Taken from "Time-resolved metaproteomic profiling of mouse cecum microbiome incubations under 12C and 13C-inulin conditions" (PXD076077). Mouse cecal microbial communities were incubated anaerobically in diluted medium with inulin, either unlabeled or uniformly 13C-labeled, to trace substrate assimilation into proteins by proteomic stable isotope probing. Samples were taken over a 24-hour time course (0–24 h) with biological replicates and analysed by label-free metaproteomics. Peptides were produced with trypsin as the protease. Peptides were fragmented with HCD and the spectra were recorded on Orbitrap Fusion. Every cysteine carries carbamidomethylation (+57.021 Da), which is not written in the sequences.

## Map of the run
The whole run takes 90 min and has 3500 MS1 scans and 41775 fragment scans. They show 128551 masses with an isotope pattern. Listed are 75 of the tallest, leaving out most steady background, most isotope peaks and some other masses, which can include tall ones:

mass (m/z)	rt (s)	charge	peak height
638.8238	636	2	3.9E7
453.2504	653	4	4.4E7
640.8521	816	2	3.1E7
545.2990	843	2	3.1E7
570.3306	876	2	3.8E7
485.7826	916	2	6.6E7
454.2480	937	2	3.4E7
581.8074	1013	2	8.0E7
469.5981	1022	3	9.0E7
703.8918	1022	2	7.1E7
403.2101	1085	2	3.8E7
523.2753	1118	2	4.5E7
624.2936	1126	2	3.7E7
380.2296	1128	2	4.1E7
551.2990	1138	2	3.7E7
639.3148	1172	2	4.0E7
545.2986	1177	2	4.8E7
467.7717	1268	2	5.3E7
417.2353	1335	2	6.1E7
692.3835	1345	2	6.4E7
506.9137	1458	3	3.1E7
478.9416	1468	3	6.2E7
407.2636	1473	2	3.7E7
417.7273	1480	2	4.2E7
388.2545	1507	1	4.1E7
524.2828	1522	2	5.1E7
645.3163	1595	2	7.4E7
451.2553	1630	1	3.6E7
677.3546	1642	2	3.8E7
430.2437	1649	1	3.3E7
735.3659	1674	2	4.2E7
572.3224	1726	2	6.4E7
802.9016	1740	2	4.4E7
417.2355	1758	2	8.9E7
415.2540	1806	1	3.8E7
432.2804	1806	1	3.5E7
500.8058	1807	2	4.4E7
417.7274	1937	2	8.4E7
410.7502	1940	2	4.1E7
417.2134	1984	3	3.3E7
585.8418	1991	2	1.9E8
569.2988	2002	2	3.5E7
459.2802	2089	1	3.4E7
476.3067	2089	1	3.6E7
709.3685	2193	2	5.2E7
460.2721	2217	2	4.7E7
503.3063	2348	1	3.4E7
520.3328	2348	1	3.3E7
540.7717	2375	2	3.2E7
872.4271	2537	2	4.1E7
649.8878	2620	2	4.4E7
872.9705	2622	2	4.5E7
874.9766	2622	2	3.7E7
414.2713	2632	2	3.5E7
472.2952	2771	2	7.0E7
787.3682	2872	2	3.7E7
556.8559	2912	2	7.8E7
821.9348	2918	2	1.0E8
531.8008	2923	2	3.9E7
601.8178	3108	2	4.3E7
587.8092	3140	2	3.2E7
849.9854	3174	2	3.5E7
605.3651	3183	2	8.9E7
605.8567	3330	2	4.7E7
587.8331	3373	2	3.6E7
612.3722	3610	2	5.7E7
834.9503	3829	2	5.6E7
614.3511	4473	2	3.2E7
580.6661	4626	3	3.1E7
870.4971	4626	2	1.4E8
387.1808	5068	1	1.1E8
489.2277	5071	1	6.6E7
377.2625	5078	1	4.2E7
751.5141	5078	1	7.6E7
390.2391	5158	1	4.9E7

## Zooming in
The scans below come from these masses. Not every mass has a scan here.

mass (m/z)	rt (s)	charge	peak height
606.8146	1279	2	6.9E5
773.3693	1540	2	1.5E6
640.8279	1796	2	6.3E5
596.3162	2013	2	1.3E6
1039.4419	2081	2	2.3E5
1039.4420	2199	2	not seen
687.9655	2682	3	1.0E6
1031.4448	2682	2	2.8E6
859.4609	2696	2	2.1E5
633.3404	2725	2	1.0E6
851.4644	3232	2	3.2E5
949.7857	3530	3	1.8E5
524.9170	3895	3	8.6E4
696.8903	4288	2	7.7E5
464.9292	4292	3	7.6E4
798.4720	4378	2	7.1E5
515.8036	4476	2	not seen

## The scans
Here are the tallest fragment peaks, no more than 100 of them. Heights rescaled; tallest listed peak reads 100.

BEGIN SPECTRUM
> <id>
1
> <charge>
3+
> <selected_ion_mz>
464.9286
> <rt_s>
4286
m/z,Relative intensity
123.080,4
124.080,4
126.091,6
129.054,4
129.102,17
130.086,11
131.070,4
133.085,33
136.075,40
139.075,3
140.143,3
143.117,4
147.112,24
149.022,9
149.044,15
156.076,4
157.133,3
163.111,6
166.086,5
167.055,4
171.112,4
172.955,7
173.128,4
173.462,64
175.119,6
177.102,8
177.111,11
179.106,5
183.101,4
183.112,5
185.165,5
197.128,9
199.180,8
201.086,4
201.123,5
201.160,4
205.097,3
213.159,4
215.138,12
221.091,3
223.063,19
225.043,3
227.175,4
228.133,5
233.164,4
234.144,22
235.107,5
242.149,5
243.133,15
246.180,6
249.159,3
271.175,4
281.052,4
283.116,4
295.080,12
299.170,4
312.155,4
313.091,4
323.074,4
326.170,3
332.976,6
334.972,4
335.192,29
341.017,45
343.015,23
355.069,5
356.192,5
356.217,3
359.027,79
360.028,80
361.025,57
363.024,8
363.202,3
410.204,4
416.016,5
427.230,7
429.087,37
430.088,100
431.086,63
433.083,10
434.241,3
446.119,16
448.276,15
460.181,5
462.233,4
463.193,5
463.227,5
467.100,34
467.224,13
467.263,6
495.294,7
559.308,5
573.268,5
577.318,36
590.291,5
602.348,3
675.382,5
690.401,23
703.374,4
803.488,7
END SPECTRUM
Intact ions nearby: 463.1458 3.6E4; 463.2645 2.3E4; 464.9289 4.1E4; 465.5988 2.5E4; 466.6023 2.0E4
What it could be: {"GGLQAYLIEITSK": "99%"}
Ions assigned:
y1-H2O 129.102
y1-NH3 130.086
immonium Y 136.075
y1 147.112
b3 228.133
y2 234.144
y3 335.192
b4 356.192
b5-NH3 410.204
b5 427.230
y4 448.276
y5-H2O 559.308
b6-NH3 573.268
y5 577.318
b6 590.291
a7 675.382
y6 690.401
b7 703.374
y7 803.488

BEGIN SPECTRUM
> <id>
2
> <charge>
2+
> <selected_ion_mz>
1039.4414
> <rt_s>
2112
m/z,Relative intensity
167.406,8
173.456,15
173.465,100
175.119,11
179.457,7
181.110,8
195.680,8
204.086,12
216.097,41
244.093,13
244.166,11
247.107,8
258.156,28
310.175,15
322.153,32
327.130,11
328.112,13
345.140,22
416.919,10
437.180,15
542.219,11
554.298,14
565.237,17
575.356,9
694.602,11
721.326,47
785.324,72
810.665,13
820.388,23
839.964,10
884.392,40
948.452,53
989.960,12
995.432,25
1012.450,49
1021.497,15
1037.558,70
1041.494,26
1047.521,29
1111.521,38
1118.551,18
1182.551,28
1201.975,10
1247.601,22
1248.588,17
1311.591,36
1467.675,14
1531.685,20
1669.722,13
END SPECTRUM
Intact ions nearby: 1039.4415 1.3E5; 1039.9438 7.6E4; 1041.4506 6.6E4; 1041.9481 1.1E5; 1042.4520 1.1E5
What it could be: {"TNESDGYEAVQVGYQDM[+15.9949]R": "99%"}
Ions assigned:
y1 175.119
b2 216.097
int. NE 244.093
y2-CH4SO 258.156
y2 322.153
b3-H2O 327.130
b3-NH3 328.112
b3 345.140
y3 437.180
y4 565.237
y6-CH4SO 721.326
y6 785.324
y7-CH4SO 820.388
y7 884.392
y8-CH4SO 948.452
y8-NH3 995.432
y8 1012.450
y9-CH4SO 1047.521
y9 1111.521
y10-CH4SO 1118.551
y10 1182.551
y11-CH4SO 1247.601
y11 1311.591
y13-CH4SO 1467.675
y13 1531.685

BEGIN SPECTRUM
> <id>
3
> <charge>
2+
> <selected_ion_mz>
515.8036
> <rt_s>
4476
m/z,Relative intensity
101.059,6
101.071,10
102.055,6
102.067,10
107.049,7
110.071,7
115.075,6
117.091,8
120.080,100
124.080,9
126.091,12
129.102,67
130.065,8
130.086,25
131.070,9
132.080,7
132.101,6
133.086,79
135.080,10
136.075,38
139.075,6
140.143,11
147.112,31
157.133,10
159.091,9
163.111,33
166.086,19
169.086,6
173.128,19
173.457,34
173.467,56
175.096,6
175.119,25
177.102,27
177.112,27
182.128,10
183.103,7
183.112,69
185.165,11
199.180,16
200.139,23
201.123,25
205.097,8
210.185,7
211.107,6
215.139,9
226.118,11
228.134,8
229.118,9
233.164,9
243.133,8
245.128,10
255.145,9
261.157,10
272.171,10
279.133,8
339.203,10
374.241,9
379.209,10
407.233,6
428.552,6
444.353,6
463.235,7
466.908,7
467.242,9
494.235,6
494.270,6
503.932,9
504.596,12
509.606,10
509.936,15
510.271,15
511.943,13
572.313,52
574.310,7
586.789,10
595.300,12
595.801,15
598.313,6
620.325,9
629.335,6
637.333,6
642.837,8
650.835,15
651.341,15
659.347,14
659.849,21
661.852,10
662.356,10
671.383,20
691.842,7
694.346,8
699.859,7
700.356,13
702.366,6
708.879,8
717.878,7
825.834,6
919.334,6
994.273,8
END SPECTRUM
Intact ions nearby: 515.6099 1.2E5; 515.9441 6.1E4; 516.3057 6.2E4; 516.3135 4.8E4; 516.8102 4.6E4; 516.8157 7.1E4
What it could be: unknown

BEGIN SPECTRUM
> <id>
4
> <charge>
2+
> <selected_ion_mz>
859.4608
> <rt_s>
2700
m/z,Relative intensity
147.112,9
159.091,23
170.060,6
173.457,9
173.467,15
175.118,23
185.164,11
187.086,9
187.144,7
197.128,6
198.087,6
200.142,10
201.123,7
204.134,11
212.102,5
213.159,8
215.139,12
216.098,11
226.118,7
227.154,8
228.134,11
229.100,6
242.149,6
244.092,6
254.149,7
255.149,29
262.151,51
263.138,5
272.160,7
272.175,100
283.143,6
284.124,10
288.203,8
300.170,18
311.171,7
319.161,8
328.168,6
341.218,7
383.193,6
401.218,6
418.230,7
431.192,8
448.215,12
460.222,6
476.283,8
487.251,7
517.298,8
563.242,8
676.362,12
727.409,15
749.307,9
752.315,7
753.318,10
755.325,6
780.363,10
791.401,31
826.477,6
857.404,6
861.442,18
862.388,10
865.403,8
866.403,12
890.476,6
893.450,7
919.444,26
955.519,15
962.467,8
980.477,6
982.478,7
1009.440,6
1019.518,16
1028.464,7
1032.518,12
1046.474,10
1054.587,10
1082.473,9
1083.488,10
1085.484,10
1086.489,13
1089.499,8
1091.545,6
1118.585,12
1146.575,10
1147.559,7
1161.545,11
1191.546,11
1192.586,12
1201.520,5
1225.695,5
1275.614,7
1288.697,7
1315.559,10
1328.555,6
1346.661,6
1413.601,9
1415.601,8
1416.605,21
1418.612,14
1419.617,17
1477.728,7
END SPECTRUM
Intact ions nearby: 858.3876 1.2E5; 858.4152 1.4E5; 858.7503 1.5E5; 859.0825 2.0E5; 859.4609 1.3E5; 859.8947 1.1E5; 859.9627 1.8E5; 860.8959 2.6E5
What it could be: {"ITNTGLVEVPM[+15.9949]GTTLR": "90%"}
Ions assigned:
y1 175.118
a2 187.144
b2-H2O 197.128
b2 215.139
y2 288.203
b3-H2O 311.171
b5 487.251
y7-CH4SO 727.409
y7 791.401
y8-CH4SO 826.477
y8 890.476
y9-CH4SO 955.519
y9 1019.518
y10-CH4SO 1054.587
y10 1118.585
y12 1288.697

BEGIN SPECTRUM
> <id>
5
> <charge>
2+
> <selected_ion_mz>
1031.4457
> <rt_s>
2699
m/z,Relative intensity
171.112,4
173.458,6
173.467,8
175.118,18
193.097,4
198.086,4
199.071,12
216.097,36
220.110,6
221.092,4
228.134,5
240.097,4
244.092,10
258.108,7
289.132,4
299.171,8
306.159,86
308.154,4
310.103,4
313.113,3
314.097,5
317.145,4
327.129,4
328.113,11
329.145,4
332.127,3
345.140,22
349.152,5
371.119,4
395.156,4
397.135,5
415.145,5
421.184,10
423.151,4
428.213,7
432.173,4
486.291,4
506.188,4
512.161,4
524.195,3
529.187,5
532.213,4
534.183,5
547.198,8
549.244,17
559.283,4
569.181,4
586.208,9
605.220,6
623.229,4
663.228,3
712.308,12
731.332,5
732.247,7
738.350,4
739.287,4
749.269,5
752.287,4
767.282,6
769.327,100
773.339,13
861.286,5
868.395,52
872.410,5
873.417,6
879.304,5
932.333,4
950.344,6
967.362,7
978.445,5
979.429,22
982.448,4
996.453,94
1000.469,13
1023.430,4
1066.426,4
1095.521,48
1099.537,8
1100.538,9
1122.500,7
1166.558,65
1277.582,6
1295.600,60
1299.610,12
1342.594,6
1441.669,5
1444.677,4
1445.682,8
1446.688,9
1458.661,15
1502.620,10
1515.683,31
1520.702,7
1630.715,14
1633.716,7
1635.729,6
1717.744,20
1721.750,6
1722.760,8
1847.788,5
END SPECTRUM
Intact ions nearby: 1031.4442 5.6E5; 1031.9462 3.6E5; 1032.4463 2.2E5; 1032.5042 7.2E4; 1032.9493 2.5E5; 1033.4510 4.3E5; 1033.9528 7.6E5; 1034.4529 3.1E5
Compared with scan 2, this peptide measures about 15.99 Da lighter. Recurring here: that scan's b2, b3 and y1. Shifted by that mass: that scan's y2 to 306.159, y3 to 421.184, y4 to 549.244, y6 to 769.327, y7 to 868.395.
What it could be: {"TNESDGYEAVQVGYQDMR": "99%"}
Ions assigned:
int. AV 171.112
y1 175.118
int. GY-CO 193.097
b2-H2O 198.086
b2-NH3 199.071
b2 216.097
int. GY 221.092
int. VQ 228.134
int. NE 244.092
y2-NH3 289.132
int. AVQ 299.171
y2 306.159
a3 317.145
b3-H2O 327.129
b3-NH3 328.113
b3 345.140
int. GYQ 349.152
b4-NH3 415.145
y3 421.184
int. SDGY 423.151
int. EAVQ 428.213
b4 432.173
b5-H2O 529.187
y4-NH3 532.213
b5 547.198
y4 549.244
b6-H2O 586.208
y5 712.308
a7 739.287
b7-H2O 749.269
b7 767.282
y6 769.327
y7 868.395
b8-NH3 879.304
b9 967.362
y8-H2O 978.445
y8-NH3 979.429
y8 996.453
b10 1066.426
y9 1095.521
y10 1166.558
y11-H2O 1277.582
y11 1295.600
y12 1458.661
y13 1515.683
y14 1630.715
y15 1717.744

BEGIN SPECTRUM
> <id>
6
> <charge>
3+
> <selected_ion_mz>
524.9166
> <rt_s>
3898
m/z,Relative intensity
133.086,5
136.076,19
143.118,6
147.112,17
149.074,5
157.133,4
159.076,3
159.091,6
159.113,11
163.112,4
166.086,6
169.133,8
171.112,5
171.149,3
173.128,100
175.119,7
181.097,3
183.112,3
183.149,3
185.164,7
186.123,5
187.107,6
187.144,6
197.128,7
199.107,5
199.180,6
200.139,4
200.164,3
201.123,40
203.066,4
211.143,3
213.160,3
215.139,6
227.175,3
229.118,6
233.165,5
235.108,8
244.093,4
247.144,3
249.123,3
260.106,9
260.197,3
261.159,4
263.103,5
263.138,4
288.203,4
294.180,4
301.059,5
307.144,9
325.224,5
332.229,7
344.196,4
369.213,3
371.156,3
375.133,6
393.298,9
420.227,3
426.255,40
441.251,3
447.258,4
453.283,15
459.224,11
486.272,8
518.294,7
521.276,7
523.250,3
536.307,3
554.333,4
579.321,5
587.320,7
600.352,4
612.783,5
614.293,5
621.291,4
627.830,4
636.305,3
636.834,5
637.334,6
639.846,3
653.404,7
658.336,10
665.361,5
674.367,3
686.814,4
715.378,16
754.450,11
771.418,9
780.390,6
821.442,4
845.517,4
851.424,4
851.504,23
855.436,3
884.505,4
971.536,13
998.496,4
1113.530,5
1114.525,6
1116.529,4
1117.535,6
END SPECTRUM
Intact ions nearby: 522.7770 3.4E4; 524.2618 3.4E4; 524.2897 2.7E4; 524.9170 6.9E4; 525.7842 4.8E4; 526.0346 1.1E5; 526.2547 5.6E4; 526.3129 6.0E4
What it could be: {"SLMQDFADFADGKK": "99%"}
Ions assigned:
y1 147.112
a2 173.128
b2-H2O 183.112
b2 201.123
int. ADG 244.093
y3 332.229
int. MQD 375.133
y4 447.258
y5 518.294
y11-NH3++ 612.783
y11++ 621.291
y6 665.361
y12++ 686.814
y7 780.390
y8 851.424
y9 998.496
y10 1113.530
y10 iso1 1114.525

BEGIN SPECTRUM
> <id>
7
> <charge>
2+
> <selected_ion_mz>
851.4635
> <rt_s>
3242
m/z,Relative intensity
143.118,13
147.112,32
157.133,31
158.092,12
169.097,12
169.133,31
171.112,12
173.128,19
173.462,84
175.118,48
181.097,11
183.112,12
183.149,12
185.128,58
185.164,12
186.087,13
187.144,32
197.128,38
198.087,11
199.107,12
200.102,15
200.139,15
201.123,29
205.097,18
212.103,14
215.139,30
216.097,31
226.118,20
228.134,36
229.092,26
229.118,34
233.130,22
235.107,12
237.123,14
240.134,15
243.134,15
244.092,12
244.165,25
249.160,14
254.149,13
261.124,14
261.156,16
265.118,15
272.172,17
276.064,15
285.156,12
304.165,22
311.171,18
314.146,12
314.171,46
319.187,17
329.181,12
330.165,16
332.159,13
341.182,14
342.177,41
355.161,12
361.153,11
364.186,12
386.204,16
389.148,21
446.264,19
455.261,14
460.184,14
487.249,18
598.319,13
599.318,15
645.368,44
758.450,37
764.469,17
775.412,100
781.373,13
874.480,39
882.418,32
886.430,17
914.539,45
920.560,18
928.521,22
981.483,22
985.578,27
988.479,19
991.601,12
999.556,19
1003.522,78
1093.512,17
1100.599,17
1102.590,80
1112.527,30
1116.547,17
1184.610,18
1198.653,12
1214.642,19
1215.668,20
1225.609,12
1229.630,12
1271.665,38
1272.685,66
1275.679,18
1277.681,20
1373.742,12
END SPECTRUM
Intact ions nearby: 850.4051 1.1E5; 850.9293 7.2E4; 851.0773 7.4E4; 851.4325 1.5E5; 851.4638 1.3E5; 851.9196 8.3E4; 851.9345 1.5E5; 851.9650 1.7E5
Against scan 4, this peptide measures about 15.99 Da lighter. Shared peaks include scan 4's b2, b5 and y1. Moved by the same mass: that scan's y7 to 775.412, y8 to 874.480, y9 to 1003.522, y10 to 1102.590, y12 to 1272.685.
What it could be: {"ITNTGLVEVPMGTTLR": "99%"}
Ions assigned:
y1-NH3 158.092
y1 175.118
a2 187.144
b2-H2O 197.128
b2 215.139
b3-H2O 311.171
b3 329.181
int. NTGL 386.204
b5 487.249
y7 775.412
y8 874.480
y9 1003.522
y10 1102.590
y11-NH3 1198.653
y11 1215.668
y12 1272.685
y13 1373.742

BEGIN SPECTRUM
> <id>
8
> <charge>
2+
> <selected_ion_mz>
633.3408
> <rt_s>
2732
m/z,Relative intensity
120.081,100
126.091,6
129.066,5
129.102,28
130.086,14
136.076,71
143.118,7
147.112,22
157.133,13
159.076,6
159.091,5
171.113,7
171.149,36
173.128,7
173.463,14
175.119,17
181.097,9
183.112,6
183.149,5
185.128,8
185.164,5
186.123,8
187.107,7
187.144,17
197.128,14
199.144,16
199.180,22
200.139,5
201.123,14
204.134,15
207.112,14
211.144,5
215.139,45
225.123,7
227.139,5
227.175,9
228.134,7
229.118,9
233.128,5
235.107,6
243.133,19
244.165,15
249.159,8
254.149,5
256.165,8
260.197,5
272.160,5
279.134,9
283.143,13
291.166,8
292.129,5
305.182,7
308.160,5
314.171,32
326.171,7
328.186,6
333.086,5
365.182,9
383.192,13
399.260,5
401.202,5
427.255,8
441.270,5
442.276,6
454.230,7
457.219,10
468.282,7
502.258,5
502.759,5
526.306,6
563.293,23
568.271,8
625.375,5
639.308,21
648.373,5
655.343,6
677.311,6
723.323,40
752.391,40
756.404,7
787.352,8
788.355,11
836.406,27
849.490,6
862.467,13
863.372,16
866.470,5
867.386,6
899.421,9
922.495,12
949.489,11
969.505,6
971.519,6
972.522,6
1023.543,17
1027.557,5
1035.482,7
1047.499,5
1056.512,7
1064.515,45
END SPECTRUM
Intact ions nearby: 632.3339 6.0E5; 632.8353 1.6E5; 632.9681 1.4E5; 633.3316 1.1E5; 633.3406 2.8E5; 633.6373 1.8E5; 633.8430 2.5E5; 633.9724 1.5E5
What it could be: {"ELTGILANYSGK": "99%"}
Ions assigned:
y1-H2O 129.102
y1-NH3 130.086
immonium Y 136.076
y1 147.112
y2-H2O 186.123
y2-NH3 187.107
y2 204.134
a2 215.139
b2-H2O 225.123
b2 243.133
int. LTG-H2O 254.149
int. LTG 272.160
y3 291.166
b3-H2O 326.171
b4-H2O 383.192
b4 401.202
y4 454.230
y5 568.271
y6 639.308
y7 752.391
y9 922.495
y10 1023.543

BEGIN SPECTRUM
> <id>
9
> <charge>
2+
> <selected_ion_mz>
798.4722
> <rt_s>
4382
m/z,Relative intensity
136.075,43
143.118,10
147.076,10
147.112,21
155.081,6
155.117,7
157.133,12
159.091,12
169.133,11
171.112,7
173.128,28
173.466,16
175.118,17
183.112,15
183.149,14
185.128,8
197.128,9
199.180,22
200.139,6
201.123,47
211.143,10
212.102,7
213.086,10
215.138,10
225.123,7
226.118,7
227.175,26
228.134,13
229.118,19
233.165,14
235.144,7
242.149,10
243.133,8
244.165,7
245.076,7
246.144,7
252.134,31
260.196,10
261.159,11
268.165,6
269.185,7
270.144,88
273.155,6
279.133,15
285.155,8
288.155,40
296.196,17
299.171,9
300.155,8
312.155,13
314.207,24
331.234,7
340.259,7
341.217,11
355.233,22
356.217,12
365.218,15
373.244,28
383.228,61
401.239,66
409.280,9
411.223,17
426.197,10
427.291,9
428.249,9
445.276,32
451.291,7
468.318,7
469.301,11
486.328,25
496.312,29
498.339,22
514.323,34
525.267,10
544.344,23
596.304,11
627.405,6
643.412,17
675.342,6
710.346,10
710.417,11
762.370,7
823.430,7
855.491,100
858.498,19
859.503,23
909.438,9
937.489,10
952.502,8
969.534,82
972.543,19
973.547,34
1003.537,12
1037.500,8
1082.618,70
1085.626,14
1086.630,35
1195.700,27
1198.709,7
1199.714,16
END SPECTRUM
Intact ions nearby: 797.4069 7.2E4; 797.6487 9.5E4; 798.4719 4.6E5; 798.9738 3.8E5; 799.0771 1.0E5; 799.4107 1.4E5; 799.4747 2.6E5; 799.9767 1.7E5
What it could be: {"LSSLLINPDVVNALK": "99%"}
Ions assigned:
y1 147.112
int. AL-CO 157.133
a2 173.128
b2-H2O 183.112
int. AL 185.128
int. LL-CO 199.180
int. IN-CO 200.139
b2 201.123
int. NP 212.102
int. PD 213.086
int. LL 227.175
int. IN 228.134
y2 260.196
b3-H2O 270.144
int. VNA 285.155
b3 288.155
int. NAL 299.171
int. PDV 312.155
y3-NH3 314.207
y3 331.234
int. LLI 340.259
int. LIN 341.217
a4 373.244
b4-H2O 383.228
b4 401.239
int. PDVV 411.223
int. NPDV 426.197
int. SLLI 427.291
y8++ 428.249
y4 445.276
a5 486.328
b5-H2O 496.312
b5 514.323
int. PDVVN 525.267
y5 544.344
int. PDVVNA 596.304
b6 627.405
y6 643.412
y8 855.491
y9-NH3 952.502
y9 969.534
y10 1082.618
y11 1195.700

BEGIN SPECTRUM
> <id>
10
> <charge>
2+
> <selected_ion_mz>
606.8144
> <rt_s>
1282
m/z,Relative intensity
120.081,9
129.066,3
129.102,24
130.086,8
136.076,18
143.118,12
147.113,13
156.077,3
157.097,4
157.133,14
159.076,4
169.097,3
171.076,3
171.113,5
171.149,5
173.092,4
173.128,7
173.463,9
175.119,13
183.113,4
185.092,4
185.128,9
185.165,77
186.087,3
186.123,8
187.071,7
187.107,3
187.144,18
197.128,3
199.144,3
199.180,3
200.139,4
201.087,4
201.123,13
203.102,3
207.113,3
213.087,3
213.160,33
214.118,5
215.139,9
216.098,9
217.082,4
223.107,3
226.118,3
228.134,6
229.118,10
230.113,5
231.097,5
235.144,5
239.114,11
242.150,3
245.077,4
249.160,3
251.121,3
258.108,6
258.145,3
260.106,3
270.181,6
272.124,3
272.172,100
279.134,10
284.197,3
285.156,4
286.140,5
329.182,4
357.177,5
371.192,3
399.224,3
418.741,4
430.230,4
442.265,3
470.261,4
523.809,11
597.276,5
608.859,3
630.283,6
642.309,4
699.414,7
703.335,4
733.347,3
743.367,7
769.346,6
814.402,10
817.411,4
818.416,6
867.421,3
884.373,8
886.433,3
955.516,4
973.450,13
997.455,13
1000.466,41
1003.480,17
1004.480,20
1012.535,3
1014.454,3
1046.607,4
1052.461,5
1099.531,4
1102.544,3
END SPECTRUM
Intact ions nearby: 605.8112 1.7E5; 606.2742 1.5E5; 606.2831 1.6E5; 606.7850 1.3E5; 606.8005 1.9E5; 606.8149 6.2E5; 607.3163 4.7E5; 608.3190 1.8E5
What it could be: {"IVGEALNEDPR": "99%"}
Ions assigned:
y1 175.119
a2 185.165
b2 213.160
int. GEA 258.108
b3 270.181
y2 272.172
int. VGE 286.140
int. LNE 357.177
int. GEAL 371.192
b4 399.224
a5 442.265
b5 470.261
y5 630.283
y6 743.367
y7 814.402
y9 1000.466
y10 1099.531

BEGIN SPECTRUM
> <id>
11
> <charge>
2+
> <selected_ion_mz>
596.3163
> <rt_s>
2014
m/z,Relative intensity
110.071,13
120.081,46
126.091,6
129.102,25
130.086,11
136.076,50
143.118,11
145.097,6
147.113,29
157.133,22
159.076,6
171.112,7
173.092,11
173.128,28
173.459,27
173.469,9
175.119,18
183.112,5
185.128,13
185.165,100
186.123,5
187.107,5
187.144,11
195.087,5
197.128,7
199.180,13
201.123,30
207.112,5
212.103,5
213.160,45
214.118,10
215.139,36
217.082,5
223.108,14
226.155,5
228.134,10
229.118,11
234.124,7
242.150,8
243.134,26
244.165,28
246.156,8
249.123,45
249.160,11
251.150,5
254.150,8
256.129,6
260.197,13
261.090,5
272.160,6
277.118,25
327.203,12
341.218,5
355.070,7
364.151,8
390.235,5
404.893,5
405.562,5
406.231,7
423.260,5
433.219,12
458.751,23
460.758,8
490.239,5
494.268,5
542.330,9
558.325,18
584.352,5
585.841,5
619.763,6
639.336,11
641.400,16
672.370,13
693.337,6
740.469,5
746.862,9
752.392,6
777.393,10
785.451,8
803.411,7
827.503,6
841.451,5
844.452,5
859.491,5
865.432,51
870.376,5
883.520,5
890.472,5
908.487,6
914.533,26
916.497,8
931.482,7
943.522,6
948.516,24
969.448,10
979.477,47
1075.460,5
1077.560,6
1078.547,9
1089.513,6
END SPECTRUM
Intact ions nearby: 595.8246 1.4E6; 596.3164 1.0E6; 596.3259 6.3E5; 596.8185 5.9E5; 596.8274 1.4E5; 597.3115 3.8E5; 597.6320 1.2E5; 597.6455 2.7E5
What it could be: {"IVNPESEYLK": "99%"}
Ions assigned:
y1-H2O 129.102
y1-NH3 130.086
immonium Y 136.076
y1 147.113
a2 185.165
b2 213.160
y2 260.197
b3 327.203
y3-NH3 406.231
y3 423.260
y7++ 433.219
y8++ 490.239
y5 639.336
y7 865.432
y8 979.477
y9 1078.547

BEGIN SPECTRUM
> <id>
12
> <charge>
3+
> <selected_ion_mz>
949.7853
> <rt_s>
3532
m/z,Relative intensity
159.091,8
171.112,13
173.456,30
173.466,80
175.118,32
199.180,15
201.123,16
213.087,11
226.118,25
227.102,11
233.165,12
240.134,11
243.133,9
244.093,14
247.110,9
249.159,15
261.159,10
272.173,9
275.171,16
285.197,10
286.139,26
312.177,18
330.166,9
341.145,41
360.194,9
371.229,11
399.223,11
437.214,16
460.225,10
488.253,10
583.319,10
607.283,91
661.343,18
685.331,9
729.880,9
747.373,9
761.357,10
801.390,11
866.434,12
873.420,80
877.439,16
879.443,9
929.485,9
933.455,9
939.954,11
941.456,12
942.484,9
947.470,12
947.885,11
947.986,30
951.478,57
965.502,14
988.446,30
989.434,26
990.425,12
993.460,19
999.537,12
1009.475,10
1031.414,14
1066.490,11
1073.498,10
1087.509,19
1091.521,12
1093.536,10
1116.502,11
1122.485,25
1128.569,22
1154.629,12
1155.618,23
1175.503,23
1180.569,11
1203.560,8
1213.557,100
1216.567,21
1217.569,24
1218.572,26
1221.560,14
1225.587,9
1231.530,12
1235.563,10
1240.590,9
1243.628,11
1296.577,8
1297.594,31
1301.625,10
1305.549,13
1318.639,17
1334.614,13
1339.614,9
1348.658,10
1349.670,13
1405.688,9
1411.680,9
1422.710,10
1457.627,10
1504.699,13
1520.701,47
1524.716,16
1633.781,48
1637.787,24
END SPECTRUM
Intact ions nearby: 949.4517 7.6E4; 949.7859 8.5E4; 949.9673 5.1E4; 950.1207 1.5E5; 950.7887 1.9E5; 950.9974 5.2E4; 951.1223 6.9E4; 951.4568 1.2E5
What it could be: {"GLDISGVSHVYNYDIPQDPDSYVHR as its M+1 isotope": "99%"}
Ions assigned:
b2 171.112
y1 175.118
b3 286.139
y2 312.177
int. PQD 341.145
a4 371.229
b4 399.223
y7++ 437.214
y10++ 607.283
y5 661.343
b9 866.434
y7 873.420
b10 965.502
y8 988.446
y9 1116.502
b11 1128.569
y10 1213.557
b12-NH3 1225.587
b14 1520.701
b15 1633.781

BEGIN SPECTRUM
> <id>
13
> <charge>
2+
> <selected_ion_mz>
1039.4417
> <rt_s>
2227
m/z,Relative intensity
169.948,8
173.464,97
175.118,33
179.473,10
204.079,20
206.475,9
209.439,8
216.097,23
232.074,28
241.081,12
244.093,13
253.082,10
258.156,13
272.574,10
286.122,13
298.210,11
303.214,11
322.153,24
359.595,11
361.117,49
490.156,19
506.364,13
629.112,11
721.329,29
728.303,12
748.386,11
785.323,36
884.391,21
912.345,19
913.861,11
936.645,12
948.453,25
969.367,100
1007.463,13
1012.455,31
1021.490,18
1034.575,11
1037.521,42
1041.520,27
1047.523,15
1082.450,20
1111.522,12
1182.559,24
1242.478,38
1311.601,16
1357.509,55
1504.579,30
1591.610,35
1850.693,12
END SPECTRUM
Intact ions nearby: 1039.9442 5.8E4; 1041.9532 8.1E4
Same precursor as scan 2, but 2 min later. Recurring here: that scan's y1, y2, y6, y7, y8, y9, y10 and y11.
What it could be: {"TNESDGYEAVQVGYQDM[+15.9949]R": "99%"}
Ions assigned:
y1 175.118
b2 216.097
y2-CH4SO 258.156
y2 322.153
y6-CH4SO 721.329
y5 728.303
y6 785.323
y7 884.391
y8-CH4SO 948.453
y8 1012.455
y9-CH4SO 1047.523
y9 1111.522
y10 1182.559
y11 1311.601

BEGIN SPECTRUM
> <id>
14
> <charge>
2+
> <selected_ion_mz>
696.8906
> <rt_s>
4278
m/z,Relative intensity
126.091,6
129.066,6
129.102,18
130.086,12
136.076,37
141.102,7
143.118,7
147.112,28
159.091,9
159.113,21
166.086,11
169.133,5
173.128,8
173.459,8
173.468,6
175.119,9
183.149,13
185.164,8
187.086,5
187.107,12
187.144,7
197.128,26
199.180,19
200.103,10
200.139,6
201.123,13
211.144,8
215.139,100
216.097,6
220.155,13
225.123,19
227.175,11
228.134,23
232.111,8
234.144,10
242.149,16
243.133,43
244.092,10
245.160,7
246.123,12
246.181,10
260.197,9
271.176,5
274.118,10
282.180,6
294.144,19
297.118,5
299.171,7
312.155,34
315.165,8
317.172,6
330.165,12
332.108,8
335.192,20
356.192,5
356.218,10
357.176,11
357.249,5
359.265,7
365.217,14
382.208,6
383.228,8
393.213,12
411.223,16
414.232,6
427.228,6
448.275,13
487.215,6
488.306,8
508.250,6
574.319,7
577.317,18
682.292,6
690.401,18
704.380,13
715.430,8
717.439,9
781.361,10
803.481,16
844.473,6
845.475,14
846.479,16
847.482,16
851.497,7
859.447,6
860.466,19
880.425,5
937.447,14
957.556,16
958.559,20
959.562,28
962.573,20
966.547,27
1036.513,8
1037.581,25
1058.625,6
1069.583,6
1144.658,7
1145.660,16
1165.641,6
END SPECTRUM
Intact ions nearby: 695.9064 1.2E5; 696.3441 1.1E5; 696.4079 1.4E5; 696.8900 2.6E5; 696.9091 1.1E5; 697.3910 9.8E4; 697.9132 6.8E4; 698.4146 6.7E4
Same neutral mass as scan 1, at another charge and at about the same time. Shared peaks include scan 1's b5, y1, y2, y3, y4, y5, y6 and y7.
What it could be: {"GGLQAYLIEITSK": "99%"}
Ions assigned:
y1-H2O 129.102
y1-NH3 130.086
immonium Y 136.076
y1 147.112
a3 200.139
b3 228.134
y2 234.144
int. GLQ 299.171
y3 335.192
b4 356.192
int. LIE 356.218
b5 427.228
y4 448.275
y10-H2O++ 574.319
y5 577.317
y6 690.401
y7 803.481
y8 966.547
y9 1037.581
y10 1165.641

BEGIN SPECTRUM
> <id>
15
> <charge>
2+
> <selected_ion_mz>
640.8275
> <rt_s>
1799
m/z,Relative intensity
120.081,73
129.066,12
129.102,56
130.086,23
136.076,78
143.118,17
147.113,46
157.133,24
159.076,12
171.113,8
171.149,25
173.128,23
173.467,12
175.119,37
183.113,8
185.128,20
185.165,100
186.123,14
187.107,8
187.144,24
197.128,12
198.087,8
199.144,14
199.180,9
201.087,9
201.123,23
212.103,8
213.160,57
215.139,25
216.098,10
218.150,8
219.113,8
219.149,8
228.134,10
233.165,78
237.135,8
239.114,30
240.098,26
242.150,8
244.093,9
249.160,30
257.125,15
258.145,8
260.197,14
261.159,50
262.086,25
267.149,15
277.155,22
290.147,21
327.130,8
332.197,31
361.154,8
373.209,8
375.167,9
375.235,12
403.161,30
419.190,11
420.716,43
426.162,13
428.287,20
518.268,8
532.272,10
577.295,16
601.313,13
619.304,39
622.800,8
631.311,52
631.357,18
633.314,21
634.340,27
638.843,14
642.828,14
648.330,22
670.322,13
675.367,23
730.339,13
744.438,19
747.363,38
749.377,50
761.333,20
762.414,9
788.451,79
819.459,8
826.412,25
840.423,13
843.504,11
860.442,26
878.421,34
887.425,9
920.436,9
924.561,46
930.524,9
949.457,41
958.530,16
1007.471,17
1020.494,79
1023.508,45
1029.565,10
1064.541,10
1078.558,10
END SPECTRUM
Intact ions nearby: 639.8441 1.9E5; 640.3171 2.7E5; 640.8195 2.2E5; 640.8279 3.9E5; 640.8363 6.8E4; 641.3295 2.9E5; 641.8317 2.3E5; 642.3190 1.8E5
What it could be: {"LFAAETASDVTR": "99%"}
Ions assigned:
immonium F 120.081
y1 175.119
a2 233.165
b2 261.159
b3 332.197
y3 375.235
b5 532.272
y5 577.295
y6 648.330
y7 749.377
y8 878.421
y9 949.457
y10 1020.494
Probable second peptide in the scan: QQYLQSIEDR (2+), giving b2 257.125, y2 290.147, y3 419.190, y5 619.304, y6 747.363, y7 860.442, y8 1023.508

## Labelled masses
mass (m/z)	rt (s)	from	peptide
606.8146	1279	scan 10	IVGEALNEDPR
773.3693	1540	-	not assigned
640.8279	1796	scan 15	LFAAETASDVTR
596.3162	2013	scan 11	IVNPESEYLK
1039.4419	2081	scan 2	TNESDGYEAVQVGYQDM[+15.9949]R
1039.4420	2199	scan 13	TNESDGYEAVQVGYQDM[+15.9949]R
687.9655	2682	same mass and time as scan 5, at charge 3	TNESDGYEAVQVGYQDMR
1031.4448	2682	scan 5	TNESDGYEAVQVGYQDMR
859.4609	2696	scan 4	ITNTGLVEVPM[+15.9949]GTTLR
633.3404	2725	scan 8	ELTGILANYSGK
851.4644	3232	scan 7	ITNTGLVEVPMGTTLR
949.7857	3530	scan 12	GLDISGVSHVYNYDIPQDPDSYVHR as its M+1 isotope
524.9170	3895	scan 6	SLMQDFADFADGKK
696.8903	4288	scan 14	GGLQAYLIEITSK
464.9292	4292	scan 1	GGLQAYLIEITSK
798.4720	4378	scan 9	LSSLLINPDVVNALK
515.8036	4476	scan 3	not assigned